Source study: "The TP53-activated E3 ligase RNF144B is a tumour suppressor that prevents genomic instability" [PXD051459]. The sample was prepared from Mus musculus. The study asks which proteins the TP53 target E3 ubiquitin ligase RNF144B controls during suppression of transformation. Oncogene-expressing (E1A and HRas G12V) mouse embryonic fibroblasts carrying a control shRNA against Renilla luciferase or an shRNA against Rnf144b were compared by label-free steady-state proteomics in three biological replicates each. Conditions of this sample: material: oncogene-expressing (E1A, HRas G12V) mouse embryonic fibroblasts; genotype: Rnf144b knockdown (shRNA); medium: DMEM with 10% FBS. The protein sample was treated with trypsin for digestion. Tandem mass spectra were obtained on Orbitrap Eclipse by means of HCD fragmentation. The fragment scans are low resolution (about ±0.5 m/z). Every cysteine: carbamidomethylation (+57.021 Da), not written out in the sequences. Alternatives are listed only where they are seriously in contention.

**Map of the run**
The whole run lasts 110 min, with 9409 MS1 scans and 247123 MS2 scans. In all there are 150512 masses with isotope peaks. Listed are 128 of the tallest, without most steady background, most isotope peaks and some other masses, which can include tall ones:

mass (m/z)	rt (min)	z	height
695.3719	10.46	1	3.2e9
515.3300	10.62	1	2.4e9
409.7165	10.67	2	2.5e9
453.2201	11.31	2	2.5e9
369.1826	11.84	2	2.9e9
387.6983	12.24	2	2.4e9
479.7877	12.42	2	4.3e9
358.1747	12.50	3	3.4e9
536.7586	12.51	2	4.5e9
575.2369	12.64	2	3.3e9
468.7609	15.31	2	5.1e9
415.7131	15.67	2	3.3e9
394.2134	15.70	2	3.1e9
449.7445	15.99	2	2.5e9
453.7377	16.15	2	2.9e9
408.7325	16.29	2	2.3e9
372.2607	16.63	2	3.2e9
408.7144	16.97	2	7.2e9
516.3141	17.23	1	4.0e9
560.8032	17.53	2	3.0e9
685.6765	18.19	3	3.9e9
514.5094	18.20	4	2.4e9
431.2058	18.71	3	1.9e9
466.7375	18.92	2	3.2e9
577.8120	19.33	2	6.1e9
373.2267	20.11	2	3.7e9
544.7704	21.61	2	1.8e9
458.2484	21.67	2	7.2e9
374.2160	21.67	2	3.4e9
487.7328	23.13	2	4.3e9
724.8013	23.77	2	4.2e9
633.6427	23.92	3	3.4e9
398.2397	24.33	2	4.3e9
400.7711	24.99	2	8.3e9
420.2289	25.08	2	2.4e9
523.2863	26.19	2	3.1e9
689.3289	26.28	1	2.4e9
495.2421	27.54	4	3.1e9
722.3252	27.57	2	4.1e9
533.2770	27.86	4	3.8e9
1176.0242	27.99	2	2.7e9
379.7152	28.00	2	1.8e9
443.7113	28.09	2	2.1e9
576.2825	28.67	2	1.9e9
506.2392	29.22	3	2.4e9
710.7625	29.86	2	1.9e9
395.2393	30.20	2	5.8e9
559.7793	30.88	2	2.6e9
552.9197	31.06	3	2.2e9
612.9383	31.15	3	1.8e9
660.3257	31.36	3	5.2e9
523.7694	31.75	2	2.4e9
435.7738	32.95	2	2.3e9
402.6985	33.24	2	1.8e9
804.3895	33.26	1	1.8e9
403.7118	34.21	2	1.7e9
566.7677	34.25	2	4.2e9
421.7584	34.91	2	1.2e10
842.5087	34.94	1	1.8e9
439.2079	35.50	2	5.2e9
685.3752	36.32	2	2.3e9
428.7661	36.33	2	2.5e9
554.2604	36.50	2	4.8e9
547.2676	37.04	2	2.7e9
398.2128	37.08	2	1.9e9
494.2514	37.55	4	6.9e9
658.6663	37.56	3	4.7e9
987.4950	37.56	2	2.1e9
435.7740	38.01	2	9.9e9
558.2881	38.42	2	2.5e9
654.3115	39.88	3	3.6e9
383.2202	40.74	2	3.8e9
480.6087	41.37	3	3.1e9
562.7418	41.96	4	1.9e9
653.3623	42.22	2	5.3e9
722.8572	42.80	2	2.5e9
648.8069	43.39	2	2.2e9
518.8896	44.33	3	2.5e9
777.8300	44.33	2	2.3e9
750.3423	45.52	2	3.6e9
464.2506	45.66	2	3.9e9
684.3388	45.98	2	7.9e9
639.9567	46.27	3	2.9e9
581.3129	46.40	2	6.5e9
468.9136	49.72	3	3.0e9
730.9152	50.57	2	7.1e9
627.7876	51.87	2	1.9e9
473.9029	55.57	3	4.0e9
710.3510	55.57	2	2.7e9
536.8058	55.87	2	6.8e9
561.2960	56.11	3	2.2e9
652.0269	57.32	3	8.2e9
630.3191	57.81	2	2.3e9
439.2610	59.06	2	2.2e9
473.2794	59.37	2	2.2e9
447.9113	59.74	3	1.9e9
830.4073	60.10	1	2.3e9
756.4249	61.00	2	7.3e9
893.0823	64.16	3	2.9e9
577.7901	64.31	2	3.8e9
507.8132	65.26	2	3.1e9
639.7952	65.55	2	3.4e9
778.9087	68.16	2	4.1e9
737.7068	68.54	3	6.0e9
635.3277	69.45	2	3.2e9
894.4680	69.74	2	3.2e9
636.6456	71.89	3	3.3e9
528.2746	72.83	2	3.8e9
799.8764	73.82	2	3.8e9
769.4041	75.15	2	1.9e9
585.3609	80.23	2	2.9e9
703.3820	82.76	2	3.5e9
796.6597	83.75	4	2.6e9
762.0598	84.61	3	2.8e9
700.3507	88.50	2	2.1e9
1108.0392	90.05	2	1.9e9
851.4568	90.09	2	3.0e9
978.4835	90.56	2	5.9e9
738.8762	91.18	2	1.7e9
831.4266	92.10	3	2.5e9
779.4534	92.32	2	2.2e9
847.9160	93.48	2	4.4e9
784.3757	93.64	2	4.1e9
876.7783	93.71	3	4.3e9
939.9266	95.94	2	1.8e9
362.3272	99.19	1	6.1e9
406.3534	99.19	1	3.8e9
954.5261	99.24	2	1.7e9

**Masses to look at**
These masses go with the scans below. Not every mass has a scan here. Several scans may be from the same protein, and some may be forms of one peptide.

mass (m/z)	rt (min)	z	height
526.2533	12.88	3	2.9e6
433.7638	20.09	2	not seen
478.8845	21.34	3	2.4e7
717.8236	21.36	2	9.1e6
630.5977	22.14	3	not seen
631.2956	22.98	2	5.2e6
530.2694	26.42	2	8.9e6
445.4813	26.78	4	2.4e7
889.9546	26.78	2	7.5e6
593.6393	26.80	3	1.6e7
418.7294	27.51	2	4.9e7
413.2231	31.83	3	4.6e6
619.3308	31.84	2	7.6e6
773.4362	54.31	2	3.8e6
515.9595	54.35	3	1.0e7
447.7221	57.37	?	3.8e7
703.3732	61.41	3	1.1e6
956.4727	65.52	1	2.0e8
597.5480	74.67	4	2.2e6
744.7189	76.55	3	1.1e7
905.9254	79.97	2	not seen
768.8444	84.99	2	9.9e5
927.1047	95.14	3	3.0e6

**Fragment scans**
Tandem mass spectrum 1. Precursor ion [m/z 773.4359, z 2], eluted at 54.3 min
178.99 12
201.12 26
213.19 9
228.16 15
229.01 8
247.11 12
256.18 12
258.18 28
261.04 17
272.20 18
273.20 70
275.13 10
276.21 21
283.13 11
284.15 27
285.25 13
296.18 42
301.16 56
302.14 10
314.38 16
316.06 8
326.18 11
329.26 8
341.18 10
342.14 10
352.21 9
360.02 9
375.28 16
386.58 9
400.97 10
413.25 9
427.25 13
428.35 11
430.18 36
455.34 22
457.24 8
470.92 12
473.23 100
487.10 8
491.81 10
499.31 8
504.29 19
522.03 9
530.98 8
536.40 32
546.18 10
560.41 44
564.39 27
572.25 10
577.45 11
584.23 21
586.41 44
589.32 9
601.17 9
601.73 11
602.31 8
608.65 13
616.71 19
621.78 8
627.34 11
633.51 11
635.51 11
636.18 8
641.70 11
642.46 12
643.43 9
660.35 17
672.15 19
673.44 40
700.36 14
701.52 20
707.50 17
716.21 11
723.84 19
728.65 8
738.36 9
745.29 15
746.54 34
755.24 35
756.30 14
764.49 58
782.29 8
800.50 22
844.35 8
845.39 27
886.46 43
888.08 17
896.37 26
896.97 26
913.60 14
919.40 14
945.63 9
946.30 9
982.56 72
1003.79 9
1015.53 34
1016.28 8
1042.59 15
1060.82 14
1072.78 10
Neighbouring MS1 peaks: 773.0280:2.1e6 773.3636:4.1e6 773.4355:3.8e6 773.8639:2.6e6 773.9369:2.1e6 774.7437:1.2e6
Possible identities:
1) VTLLHHVLEEVEK	0.99
Source protein: Inverted formin-2 (Inf2, Q0GNC1)
What each peak is: 276.21 y2+ | 375.28 y3+ | 504.29 y4+ | 746.54 y6+ | 845.39 y7+ | 982.56 y8+ | 491.81 y8++ | 560.41 y9++ | 673.44 y11++ | 201.12 b2+ | 314.38 b3+ | 427.25 b4+ | 564.39 b5+ | 701.52 b6+ | 800.50 b7+ | 913.60 b8+ | 1042.59 b9+ | 586.41 b10++ | 636.18 b11++ | 258.18 y2-H2O+ | 296.18 b3-H2O+ | 536.40 a5+ | 764.49 prec-H2O++

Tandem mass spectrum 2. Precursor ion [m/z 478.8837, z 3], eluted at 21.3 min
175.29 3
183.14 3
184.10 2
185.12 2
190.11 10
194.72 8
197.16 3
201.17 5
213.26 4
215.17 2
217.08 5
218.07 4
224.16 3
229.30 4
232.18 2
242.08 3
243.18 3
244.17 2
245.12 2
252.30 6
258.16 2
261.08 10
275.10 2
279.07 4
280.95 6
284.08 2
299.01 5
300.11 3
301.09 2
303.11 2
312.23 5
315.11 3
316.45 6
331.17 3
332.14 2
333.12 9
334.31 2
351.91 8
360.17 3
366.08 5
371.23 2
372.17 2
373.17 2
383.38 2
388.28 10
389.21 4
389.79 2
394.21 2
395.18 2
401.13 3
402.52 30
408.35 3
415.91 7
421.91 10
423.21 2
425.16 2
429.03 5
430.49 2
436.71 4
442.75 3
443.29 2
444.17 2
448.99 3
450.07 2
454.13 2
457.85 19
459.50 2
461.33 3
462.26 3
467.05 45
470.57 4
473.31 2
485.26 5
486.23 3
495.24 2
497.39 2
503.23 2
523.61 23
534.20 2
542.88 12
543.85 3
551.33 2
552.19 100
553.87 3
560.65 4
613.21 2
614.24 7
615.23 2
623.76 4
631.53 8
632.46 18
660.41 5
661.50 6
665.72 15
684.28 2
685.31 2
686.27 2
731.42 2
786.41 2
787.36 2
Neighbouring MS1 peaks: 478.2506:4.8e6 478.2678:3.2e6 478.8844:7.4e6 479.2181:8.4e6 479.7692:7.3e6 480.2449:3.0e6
Possible identities:
1) DGCGLETAAGN[Deamidated]GRR	0.90
Source protein: Prefoldin subunit 3 (Vbp1, P61759)
What each peak is: 175.29 y1+ | 388.28 y3+ | 194.72 y3++ | 631.53 y6+ | 402.52 y8++ | 523.61 y10++ | 552.19 y11++ | 421.91 y12+++ | 333.12 b3+ | 542.88 y11-H2O++ | 457.85 b10-H2O++ or y9-H2O++ | 467.05 y9++ or b10++ | 389.21 y3+ 13C

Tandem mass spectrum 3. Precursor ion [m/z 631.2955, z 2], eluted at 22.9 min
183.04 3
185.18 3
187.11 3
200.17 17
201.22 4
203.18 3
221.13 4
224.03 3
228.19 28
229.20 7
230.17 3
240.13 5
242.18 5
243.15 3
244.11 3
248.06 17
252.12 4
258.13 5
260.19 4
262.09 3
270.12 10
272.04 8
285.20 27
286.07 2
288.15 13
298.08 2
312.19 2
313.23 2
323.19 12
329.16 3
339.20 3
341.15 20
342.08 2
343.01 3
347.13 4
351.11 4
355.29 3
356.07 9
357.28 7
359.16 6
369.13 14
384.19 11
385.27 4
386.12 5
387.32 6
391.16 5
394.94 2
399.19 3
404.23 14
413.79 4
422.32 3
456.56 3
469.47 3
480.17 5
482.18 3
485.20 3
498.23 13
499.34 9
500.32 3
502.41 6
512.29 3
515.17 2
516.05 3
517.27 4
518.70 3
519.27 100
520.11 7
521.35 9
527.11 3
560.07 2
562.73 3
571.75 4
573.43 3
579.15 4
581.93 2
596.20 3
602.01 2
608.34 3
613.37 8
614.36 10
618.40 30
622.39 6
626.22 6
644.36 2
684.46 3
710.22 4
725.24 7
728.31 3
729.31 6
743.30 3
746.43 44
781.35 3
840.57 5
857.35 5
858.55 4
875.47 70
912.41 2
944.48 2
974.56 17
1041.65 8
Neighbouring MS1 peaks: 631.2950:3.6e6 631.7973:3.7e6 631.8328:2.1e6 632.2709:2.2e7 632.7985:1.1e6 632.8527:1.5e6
Possible identities:
1) EGTVEQVPCSR	0.99
Source protein: Rab proteins geranylgeranyltransferase component A 1 (Chm, Q9QXG2)
What each peak is: 422.32 y3+ | 519.27 y4+ | 618.40 y5+ | 746.43 y6+ | 875.47 y7+ | 974.56 y8+ | 187.11 b2+ | 288.15 b3+ | 387.32 b4+ | 644.36 b6+ | 404.23 y3-H2O+ | 270.12 b3-H2O+ | 369.13 b4-H2O+ | 498.23 b5-H2O+ | 260.19 a3+ | 520.11 y4+ 13C

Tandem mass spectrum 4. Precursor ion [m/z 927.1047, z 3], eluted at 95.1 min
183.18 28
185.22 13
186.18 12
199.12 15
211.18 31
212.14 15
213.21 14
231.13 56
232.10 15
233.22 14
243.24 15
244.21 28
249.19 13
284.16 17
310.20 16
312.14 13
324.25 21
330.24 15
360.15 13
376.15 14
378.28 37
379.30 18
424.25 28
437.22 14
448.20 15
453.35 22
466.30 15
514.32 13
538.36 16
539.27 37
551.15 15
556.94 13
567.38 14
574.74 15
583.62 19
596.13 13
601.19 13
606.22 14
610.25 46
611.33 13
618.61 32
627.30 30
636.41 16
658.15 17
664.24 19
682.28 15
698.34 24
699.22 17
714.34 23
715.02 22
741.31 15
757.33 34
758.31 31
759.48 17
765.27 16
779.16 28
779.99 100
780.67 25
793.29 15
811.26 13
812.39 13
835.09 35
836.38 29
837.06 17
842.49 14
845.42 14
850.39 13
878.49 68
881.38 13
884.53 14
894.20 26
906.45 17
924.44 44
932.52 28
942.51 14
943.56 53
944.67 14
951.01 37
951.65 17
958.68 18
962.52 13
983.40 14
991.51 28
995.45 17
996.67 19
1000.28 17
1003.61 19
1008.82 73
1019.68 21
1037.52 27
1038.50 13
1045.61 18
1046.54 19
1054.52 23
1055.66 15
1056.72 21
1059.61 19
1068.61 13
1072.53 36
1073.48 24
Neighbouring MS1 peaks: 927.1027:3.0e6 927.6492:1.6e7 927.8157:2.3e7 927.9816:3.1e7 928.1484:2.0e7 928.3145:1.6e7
Possible identities:
1) ETGQEHELIESMPLLEWFAN[Deamidated]NYK	0.95
Source protein: Eukaryotic peptide chain release factor subunit 1 (Etf1, Q8BWY3)
What each peak is: 310.20 y2+ | 424.25 y3+ | 539.27 y4+ | 610.25 y5+ | 757.33 y6+ | 943.56 y7+ | 1072.53 y8+ | 698.34 y11++ | 231.13 b2+ | 682.28 b6+ | 811.26 b7+ | 924.44 b8+ | 1037.52 b9+ | 627.30 b11++ | 741.31 b13++ | 1054.52 y8-H2O+ | 906.45 b8-H2O+ | 611.33 y5+ 13C | 944.67 y7+ 13C | 1038.50 b9+ 13C | 1055.66 y8-H2O+ 13C | 1073.48 y8+ 13C

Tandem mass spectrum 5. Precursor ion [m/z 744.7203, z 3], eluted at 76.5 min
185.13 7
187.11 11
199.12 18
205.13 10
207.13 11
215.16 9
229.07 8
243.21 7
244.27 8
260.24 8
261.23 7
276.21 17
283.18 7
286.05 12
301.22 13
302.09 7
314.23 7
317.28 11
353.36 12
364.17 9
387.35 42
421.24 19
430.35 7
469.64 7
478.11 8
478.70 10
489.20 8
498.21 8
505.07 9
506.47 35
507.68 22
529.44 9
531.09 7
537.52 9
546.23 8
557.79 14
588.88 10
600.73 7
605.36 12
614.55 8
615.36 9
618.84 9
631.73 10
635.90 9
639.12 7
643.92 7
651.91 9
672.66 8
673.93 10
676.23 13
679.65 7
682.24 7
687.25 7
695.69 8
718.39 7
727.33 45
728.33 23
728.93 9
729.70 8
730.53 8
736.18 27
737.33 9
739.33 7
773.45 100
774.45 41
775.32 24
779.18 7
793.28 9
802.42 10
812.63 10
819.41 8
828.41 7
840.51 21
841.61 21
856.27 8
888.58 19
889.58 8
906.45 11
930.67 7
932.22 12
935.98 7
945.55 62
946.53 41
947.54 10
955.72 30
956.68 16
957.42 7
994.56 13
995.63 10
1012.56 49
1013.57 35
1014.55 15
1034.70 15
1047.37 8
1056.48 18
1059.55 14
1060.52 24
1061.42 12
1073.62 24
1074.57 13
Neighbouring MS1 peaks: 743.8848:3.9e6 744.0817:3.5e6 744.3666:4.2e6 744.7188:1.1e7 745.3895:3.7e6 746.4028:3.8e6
Possible identities:
1) RPVGGFLLDGFQGDPAVTETR	0.99
Source protein: Queuine tRNA-ribosyltransferase accessory subunit 2 (Qtrt2, B8ZXI1)
What each peak is: 276.21 y2+ | 506.47 y4+ | 605.36 y5+ | 676.23 y6+ | 773.45 y7+ | 888.58 y8+ | 945.55 y9+ | 1073.62 y10+ | 537.52 y10++ | 353.36 b3+ | 614.55 b6+ | 727.33 b7+ | 840.51 b8+ | 955.72 b9+ | 1012.56 b10+ | 730.53 b14++ | 779.18 b15++ | 489.20 y4-NH3+ | 387.35 y7++ or y3-H2O+ | 728.33 b7+ 13C | 774.45 y7+ 13C | 889.58 y8+ 13C | 946.53 y9+ 13C | 956.68 b9+ 13C | 1013.57 b10+ 13C | 1074.57 y10+ 13C

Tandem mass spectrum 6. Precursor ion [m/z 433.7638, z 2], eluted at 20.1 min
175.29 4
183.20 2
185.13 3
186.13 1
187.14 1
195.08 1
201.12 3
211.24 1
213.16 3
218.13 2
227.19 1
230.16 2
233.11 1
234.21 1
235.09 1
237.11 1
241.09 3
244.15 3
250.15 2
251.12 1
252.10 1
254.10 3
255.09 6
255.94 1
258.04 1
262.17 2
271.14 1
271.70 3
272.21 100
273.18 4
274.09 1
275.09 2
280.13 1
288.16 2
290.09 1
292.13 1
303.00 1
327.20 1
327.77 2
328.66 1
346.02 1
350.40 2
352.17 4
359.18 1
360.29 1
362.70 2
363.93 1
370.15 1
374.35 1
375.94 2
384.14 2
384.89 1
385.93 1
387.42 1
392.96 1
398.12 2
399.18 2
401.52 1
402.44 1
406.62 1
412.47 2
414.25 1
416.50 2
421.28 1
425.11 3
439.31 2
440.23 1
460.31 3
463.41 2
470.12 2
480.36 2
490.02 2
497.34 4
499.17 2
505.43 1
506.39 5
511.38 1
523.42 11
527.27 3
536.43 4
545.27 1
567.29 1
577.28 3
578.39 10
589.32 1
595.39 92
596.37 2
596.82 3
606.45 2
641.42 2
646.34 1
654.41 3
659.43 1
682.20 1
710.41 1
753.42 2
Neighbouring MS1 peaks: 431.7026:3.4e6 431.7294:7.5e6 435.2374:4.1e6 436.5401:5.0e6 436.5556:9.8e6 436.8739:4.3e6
Possible identities:
1) RPLLDPR	0.80
What each peak is: 175.29 y1+ | 272.21 y2+ | 480.36 b4+ | 595.39 b5+ | 255.09 y2-NH3+ | 463.41 b4-NH3+ | 577.28 b5-H2O+ | 578.39 b5-NH3+

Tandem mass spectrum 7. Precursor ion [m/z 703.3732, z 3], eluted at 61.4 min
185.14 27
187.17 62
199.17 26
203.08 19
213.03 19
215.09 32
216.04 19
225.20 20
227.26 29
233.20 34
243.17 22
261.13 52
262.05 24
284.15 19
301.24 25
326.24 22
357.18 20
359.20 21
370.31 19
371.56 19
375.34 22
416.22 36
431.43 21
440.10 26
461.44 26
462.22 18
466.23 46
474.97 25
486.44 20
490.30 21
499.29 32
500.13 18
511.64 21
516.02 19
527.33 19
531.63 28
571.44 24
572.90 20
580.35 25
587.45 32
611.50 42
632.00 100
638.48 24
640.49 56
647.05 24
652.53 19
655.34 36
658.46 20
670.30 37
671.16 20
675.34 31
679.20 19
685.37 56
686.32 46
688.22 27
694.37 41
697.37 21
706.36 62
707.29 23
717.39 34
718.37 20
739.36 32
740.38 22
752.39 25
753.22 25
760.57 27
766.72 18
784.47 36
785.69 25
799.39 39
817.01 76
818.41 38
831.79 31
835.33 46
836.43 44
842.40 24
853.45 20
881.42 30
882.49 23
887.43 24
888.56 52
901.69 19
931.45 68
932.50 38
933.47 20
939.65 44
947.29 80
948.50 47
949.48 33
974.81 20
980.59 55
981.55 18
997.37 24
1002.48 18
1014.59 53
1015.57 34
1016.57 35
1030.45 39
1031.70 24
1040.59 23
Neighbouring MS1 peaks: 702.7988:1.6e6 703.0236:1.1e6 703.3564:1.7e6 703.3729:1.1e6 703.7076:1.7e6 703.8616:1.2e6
Possible identities:
1) VPEVTCIPTATSLVSHPATK	0.99
Source protein: Zinc fingers and homeoboxes protein 3 (Zhx3, Q8C0Q2)
What each peak is: 416.22 y4+ | 640.49 y6+ | 739.36 y7+ | 939.65 y9+ | 1040.59 y10+ | 655.34 y13++ | 842.40 y16++ | 326.24 b3+ | 799.39 b7+ | 685.37 b13++ | 931.45 b18++ | 301.24 y3-H2O+

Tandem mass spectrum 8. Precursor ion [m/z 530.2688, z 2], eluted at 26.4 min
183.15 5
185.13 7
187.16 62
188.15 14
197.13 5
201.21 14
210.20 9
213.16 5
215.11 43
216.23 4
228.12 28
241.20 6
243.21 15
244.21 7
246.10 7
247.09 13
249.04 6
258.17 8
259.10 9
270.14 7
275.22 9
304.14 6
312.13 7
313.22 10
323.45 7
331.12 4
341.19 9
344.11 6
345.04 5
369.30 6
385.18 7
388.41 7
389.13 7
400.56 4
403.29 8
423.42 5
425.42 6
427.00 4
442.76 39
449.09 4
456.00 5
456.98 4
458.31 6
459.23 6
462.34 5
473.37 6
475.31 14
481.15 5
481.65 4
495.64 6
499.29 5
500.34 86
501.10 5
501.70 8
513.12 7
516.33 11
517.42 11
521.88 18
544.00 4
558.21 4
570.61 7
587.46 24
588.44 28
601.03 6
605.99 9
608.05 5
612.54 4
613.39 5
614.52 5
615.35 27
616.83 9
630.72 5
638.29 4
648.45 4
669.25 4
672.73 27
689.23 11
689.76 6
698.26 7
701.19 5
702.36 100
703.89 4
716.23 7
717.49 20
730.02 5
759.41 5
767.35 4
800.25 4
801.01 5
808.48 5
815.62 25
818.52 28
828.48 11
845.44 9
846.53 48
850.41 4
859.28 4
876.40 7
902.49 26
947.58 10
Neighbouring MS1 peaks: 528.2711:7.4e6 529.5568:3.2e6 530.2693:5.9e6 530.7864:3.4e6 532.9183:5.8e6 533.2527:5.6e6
Possible identities:
1) DVEEAGALQK	0.99
Source protein: Rab proteins geranylgeranyltransferase component A 1 (Chm, Q9QXG2)
What each peak is: 275.22 y2+ | 388.41 y3+ | 516.33 y5+ | 587.46 y6+ | 845.44 y8+ | 215.11 b2+ | 344.11 b3+ | 258.17 y2-NH3+ | 828.48 y8-NH3+ | 197.13 b2-H2O+ | 767.35 b8-H2O+ | 187.16 a2+

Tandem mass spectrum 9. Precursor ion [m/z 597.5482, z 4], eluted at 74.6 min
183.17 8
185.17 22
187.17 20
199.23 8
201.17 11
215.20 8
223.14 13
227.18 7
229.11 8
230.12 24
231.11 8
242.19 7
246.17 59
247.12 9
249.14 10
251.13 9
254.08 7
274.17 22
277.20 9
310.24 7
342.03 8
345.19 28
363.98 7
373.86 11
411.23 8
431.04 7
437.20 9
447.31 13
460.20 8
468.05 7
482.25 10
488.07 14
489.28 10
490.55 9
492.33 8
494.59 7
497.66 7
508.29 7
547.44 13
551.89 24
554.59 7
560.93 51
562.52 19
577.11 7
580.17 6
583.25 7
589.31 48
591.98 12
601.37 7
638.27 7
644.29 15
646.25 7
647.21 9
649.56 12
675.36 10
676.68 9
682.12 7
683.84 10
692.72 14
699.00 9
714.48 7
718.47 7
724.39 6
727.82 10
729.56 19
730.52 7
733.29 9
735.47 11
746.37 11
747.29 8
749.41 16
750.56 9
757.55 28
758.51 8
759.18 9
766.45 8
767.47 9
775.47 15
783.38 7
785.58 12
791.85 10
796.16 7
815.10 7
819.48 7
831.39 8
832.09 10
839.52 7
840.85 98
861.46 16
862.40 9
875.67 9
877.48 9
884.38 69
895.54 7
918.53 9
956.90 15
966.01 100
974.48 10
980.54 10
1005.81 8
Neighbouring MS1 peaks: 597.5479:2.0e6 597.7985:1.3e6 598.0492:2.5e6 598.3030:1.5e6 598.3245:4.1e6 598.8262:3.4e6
Possible identities:
1) ALCIYSPEGHALTLDALDHYK	0.99
Source protein: Inverted formin-2 (Inf2, Q0GNC1)
What each peak is: 310.24 y2+ | 447.31 y3+ | 675.36 y5+ | 746.37 y6+ | 373.86 y6++ | 861.46 y7+ | 974.48 y8+ | 699.00 y12++ | 791.85 y14++ | 840.85 y15++ | 560.93 y15+++ | 884.38 y16++ | 185.17 b2+ | 345.19 b3+ | 862.40 y7+ 13C

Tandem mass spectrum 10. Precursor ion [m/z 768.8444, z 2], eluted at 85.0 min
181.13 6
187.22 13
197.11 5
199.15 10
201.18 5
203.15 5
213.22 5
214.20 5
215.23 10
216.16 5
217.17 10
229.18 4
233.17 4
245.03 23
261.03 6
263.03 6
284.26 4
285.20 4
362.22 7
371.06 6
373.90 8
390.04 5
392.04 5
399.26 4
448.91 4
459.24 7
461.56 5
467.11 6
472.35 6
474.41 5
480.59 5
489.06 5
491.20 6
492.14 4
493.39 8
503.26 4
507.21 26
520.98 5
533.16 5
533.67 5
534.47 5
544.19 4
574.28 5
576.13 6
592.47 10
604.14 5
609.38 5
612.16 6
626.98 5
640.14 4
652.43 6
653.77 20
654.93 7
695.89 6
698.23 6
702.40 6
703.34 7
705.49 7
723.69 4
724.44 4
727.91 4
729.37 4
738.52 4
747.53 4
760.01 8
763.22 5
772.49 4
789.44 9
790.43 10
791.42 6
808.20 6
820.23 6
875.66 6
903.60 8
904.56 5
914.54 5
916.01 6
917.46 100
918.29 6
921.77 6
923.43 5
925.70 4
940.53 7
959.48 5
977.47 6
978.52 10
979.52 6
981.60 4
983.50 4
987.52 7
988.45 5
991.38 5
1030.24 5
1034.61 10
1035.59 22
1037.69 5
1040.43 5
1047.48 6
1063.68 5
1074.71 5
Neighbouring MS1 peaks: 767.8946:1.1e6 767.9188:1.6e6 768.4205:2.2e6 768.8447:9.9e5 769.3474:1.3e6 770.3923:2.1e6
Possible identities:
1) DEFDIPDLTDNSR	0.99
Source protein: Serine/threonine-protein kinase MRCK gamma (Cdc42bpg, Q80UW5)
What each peak is: 491.20 y4+ | 592.47 y5+ | 917.46 y8+ | 245.03 b2+ | 507.21 b4+ | 217.17 a2+ | 760.01 prec-H2O++ | 918.29 y8+ 13C

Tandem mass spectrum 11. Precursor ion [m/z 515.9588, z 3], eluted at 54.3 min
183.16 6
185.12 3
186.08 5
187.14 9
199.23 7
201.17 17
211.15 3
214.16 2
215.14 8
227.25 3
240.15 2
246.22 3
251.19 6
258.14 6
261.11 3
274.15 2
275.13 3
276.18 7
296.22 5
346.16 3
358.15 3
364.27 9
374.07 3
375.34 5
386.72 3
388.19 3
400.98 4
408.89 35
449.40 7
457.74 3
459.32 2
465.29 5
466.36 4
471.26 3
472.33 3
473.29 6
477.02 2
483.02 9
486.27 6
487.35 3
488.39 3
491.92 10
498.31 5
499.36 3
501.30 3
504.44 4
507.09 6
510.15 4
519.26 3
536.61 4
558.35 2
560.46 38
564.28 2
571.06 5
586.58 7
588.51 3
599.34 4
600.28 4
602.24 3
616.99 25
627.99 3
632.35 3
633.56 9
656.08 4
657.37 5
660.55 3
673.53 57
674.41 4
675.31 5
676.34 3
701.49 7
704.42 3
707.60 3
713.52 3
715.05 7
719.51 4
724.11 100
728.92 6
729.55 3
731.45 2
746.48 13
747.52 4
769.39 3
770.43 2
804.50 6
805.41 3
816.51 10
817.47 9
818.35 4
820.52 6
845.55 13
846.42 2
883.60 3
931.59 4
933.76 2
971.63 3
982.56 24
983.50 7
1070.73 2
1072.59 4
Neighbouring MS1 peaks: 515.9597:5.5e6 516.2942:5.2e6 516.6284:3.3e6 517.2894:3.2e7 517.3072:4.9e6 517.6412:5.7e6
The same neutral mass as scan 1, at another charge and at about the same time. Recurring here: scan 1's y3+, y4+, y6+, y7+, y8+, y8++, y9++ and y11++.
Possible identities:
1) VTLLHHVLEEVEK	0.99
Source protein: Inverted formin-2 (Inf2, Q0GNC1)
What each peak is: 276.18 y2+ | 375.34 y3+ | 504.44 y4+ | 633.56 y5+ | 746.48 y6+ | 845.55 y7+ | 982.56 y8+ | 491.92 y8++ | 560.46 y9++ | 616.99 y10++ | 673.53 y11++ | 724.11 y12++ | 201.17 b2+ | 701.49 b6+ | 183.16 b2-H2O+ | 483.02 y8-H2O++ or y12+++ | 747.52 y6+ 13C | 846.42 y7+ 13C | 983.50 y8+ 13C

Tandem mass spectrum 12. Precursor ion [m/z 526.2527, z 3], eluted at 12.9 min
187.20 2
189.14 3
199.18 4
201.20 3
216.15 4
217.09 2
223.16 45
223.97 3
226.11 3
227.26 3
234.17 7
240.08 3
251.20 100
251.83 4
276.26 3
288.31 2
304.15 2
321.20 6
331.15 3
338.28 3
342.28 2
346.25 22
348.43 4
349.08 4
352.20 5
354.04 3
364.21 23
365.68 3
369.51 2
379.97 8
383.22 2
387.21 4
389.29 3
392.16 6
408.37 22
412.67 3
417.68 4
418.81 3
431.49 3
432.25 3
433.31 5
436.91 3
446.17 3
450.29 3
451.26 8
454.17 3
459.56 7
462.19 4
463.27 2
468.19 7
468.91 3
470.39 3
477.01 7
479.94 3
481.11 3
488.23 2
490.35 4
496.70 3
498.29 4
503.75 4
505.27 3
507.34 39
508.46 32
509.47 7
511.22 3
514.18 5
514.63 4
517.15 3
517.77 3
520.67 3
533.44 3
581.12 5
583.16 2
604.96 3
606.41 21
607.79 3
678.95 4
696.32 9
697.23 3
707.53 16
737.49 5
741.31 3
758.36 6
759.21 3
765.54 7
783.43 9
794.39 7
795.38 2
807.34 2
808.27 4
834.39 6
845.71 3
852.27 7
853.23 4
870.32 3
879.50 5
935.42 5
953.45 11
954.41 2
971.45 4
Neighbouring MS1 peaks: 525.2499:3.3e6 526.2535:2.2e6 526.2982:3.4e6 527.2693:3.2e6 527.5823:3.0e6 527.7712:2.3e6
Possible identities:
1) LHSQDDSSTVVSSSK	0.99
Source protein: Bromodomain PHD finger transcription factor (Bptf, A2A654)
What each peak is: 234.17 y2+ | 321.20 y3+ | 408.37 y4+ | 507.34 y5+ | 606.41 y6+ | 707.53 y7+ | 794.39 y8+ | 251.20 b2+ | 338.28 b3+ | 696.32 b6+ | 783.43 b7+ | 870.32 b8+ | 971.45 b9+ | 953.45 b9-H2O+ | 223.16 a2+ | 697.23 b6+ 13C | 795.38 y8+ 13C

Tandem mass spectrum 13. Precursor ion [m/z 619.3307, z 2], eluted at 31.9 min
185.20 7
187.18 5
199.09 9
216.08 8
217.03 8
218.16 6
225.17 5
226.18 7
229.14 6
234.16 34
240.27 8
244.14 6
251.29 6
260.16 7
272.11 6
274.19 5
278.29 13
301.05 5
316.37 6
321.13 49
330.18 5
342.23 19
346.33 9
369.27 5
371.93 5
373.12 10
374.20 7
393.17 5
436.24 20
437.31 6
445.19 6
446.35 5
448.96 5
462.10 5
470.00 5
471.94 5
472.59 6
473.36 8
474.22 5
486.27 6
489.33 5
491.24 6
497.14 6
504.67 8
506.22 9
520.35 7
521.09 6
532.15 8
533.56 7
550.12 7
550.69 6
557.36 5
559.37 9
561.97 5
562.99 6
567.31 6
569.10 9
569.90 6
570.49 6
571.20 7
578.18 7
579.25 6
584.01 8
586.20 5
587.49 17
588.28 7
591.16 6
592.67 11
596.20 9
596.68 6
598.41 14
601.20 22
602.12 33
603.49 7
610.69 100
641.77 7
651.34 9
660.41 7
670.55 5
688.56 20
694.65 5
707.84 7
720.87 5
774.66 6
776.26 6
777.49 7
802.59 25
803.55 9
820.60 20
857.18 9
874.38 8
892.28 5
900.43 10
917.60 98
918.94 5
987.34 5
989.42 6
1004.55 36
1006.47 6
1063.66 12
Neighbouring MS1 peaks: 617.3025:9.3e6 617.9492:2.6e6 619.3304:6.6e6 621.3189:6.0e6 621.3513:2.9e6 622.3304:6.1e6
Possible identities:
1) RLGFITNN[Deamidated]SSK	0.99
Source protein: Glycerol-3-phosphate phosphatase (Pgp, Q8CHP8)
What each peak is: 234.16 y2+ | 321.13 y3+ | 436.24 y4+ | 651.34 y6+ | 587.49 b5+ | 688.56 b6+ | 802.59 b7+ | 917.60 b8+ | 1004.55 b9+ | 216.08 y2-H2O+ | 900.43 b8-NH3+ | 559.37 a5+ | 1063.66 y10-H2O+ or a10+ | 610.69 prec-H2O++ | 437.31 y4+ 13C | 803.55 b7+ 13C

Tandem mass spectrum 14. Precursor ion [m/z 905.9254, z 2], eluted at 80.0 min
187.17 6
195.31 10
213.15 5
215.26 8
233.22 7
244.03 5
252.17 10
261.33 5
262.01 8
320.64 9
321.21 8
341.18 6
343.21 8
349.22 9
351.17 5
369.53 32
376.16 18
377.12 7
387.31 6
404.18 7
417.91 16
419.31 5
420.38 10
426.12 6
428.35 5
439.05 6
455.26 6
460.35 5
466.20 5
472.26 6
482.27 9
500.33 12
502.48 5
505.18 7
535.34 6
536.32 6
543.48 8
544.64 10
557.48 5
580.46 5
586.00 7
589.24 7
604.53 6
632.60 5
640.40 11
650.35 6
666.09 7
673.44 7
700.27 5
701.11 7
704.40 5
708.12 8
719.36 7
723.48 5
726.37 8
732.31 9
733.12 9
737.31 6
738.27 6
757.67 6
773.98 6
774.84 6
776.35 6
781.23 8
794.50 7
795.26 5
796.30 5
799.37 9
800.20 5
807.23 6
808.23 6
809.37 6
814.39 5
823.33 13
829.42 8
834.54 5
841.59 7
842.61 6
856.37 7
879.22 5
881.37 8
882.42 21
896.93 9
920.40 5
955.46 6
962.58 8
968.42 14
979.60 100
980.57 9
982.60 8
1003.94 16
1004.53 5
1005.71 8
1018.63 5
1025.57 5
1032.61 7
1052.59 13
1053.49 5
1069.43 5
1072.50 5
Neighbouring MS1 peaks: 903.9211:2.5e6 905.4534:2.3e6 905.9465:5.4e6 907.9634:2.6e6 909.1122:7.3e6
Possible identities:
1) AGDCTVDIPGCLLYTR	0.99
Source protein: Queuine tRNA-ribosyltransferase accessory subunit 2 (Qtrt2, B8ZXI1)
What each peak is: 882.42 y7+ | 979.60 y8+ | 244.03 b3+ | 404.18 b4+ | 505.18 b5+ | 719.36 b7+ | 962.58 y8-NH3+ | 814.39 b8-H2O+ | 968.42 b10-H2O+ | 376.16 a4+ | 896.93 prec-H2O++ | 980.57 y8+ 13C

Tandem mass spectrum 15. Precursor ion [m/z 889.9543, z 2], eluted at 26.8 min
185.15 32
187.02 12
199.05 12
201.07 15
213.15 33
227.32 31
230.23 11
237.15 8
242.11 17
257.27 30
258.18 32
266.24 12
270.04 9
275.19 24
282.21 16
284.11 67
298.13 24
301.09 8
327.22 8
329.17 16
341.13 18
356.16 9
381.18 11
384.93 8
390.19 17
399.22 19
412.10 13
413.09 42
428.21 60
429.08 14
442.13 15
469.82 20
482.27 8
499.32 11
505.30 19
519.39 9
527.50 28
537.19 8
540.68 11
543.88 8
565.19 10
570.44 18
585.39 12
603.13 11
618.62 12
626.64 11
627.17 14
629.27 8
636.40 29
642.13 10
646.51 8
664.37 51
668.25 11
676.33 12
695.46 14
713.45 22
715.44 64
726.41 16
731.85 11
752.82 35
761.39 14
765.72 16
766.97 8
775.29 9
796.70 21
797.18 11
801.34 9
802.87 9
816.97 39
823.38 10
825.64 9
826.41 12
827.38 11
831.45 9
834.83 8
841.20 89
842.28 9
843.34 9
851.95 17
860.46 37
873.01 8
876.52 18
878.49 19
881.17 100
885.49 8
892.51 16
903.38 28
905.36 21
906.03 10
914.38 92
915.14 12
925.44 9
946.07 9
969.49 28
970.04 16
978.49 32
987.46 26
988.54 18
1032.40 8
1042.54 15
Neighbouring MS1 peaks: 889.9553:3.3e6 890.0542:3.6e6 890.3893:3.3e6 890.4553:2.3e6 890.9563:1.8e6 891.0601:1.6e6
Possible identities:
1) VSLQVHPDRVEEDQK	0.99
Source protein: DnaJ homolog subfamily C member 9 (Dnajc9, Q91WN1)
What each peak is: 275.19 y2+ | 390.19 y3+ | 519.39 y4+ | 903.38 y7+ | 676.33 y11++ | 187.02 b2+ | 428.21 b4+ | 664.37 b6+ | 761.39 b7+ | 876.52 b8+ | 816.97 b14++ | 258.18 y2-NH3+ | 885.49 y7-H2O+ | 282.21 b3-H2O+ | 499.32 a5+ | 636.40 a6+ | 881.17 prec-H2O++ | 429.08 b4+ 13C

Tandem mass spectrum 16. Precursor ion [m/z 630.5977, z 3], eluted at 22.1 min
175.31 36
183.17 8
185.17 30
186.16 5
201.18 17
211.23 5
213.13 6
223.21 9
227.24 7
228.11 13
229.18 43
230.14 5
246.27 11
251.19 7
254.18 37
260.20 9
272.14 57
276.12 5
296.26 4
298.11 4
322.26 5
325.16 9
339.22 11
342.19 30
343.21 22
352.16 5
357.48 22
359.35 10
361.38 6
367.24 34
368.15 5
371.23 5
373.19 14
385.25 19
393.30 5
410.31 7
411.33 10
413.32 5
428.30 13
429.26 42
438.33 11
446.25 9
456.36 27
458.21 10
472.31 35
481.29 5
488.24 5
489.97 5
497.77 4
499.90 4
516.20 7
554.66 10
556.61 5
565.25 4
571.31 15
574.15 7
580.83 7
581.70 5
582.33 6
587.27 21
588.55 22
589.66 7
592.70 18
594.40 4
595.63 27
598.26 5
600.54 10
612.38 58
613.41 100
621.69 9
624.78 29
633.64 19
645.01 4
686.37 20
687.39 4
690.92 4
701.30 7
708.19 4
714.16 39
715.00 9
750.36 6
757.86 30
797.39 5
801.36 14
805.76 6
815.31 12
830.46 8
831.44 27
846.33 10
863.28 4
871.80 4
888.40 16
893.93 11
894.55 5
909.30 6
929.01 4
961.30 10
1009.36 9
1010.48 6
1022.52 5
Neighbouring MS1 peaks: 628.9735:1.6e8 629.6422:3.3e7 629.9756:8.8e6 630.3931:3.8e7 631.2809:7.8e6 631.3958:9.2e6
Possible identities:
1) RGEDIDCDQSPEDPEK	0.99
Source protein: Bromodomain PHD finger transcription factor (Bptf, A2A654)
What each peak is: 276.12 y2+ | 373.19 y3+ | 488.24 y4+ | 714.16 y6+ | 801.36 y7+ | 458.21 b4+ | 571.31 b5+ | 686.37 b6+ | 846.33 b7+ | 961.30 b8+ | 481.29 b8++ | 325.16 b3-H2O+ | 472.31 b8-H2O++ | 624.78 prec-H2O+++ | 687.39 b6+ 13C | 715.00 y6+ 13C

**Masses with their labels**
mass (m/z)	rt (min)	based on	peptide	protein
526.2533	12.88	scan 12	LHSQDDSSTVVSSSK	Bptf
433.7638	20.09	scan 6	RPLLDPR (uncertain)	-
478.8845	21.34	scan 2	DGCGLETAAGN[Deamidated]GRR	Vbp1
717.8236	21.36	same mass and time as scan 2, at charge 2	DGCGLETAAGN[Deamidated]GRR	Vbp1
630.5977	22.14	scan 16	RGEDIDCDQSPEDPEK	Bptf
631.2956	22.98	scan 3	EGTVEQVPCSR	Chm
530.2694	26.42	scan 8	DVEEAGALQK	Chm
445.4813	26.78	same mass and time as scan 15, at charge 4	VSLQVHPDRVEEDQK	Dnajc9
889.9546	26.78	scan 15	VSLQVHPDRVEEDQK	Dnajc9
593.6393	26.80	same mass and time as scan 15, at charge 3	VSLQVHPDRVEEDQK	Dnajc9
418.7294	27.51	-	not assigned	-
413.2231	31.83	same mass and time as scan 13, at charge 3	RLGFITNN[Deamidated]SSK	Pgp
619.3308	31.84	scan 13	RLGFITNN[Deamidated]SSK	Pgp
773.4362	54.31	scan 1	VTLLHHVLEEVEK	Inf2
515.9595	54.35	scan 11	VTLLHHVLEEVEK	Inf2
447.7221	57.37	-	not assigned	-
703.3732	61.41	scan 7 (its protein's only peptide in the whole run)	VPEVTCIPTATSLVSHPATK	Zhx3 (rests on one peptide)
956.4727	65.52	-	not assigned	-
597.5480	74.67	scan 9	ALCIYSPEGHALTLDALDHYK	Inf2
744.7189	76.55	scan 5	RPVGGFLLDGFQGDPAVTETR	Qtrt2
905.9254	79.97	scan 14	AGDCTVDIPGCLLYTR	Qtrt2
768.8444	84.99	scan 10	DEFDIPDLTDNSR	Cdc42bpg
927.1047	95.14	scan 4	ETGQEHELIESMPLLEWFAN[Deamidated]NYK	Etf1

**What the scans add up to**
- Scans 1, 9 and 11: 2 peptides of Inverted formin-2 (Inf2, Q0GNC1). These scans cover residues 149-169 and 831-843 of its 1273 residues.
- Scans 3 and 8: 2 peptides of Rab proteins geranylgeranyltransferase component A 1 (Chm, Q9QXG2). These scans cover residues 111-120 and 280-290 of its 665 residues.
- Scans 5 and 14: 2 peptides of Queuine tRNA-ribosyltransferase accessory subunit 2 (Qtrt2, B8ZXI1). These scans cover residues 23-38 and 212-232 of its 415 residues.
- Scans 12 and 16: 2 peptides of Bromodomain PHD finger transcription factor (Bptf, A2A654). These scans cover residues 576-591 and 1364-1378 of its 3036 residues.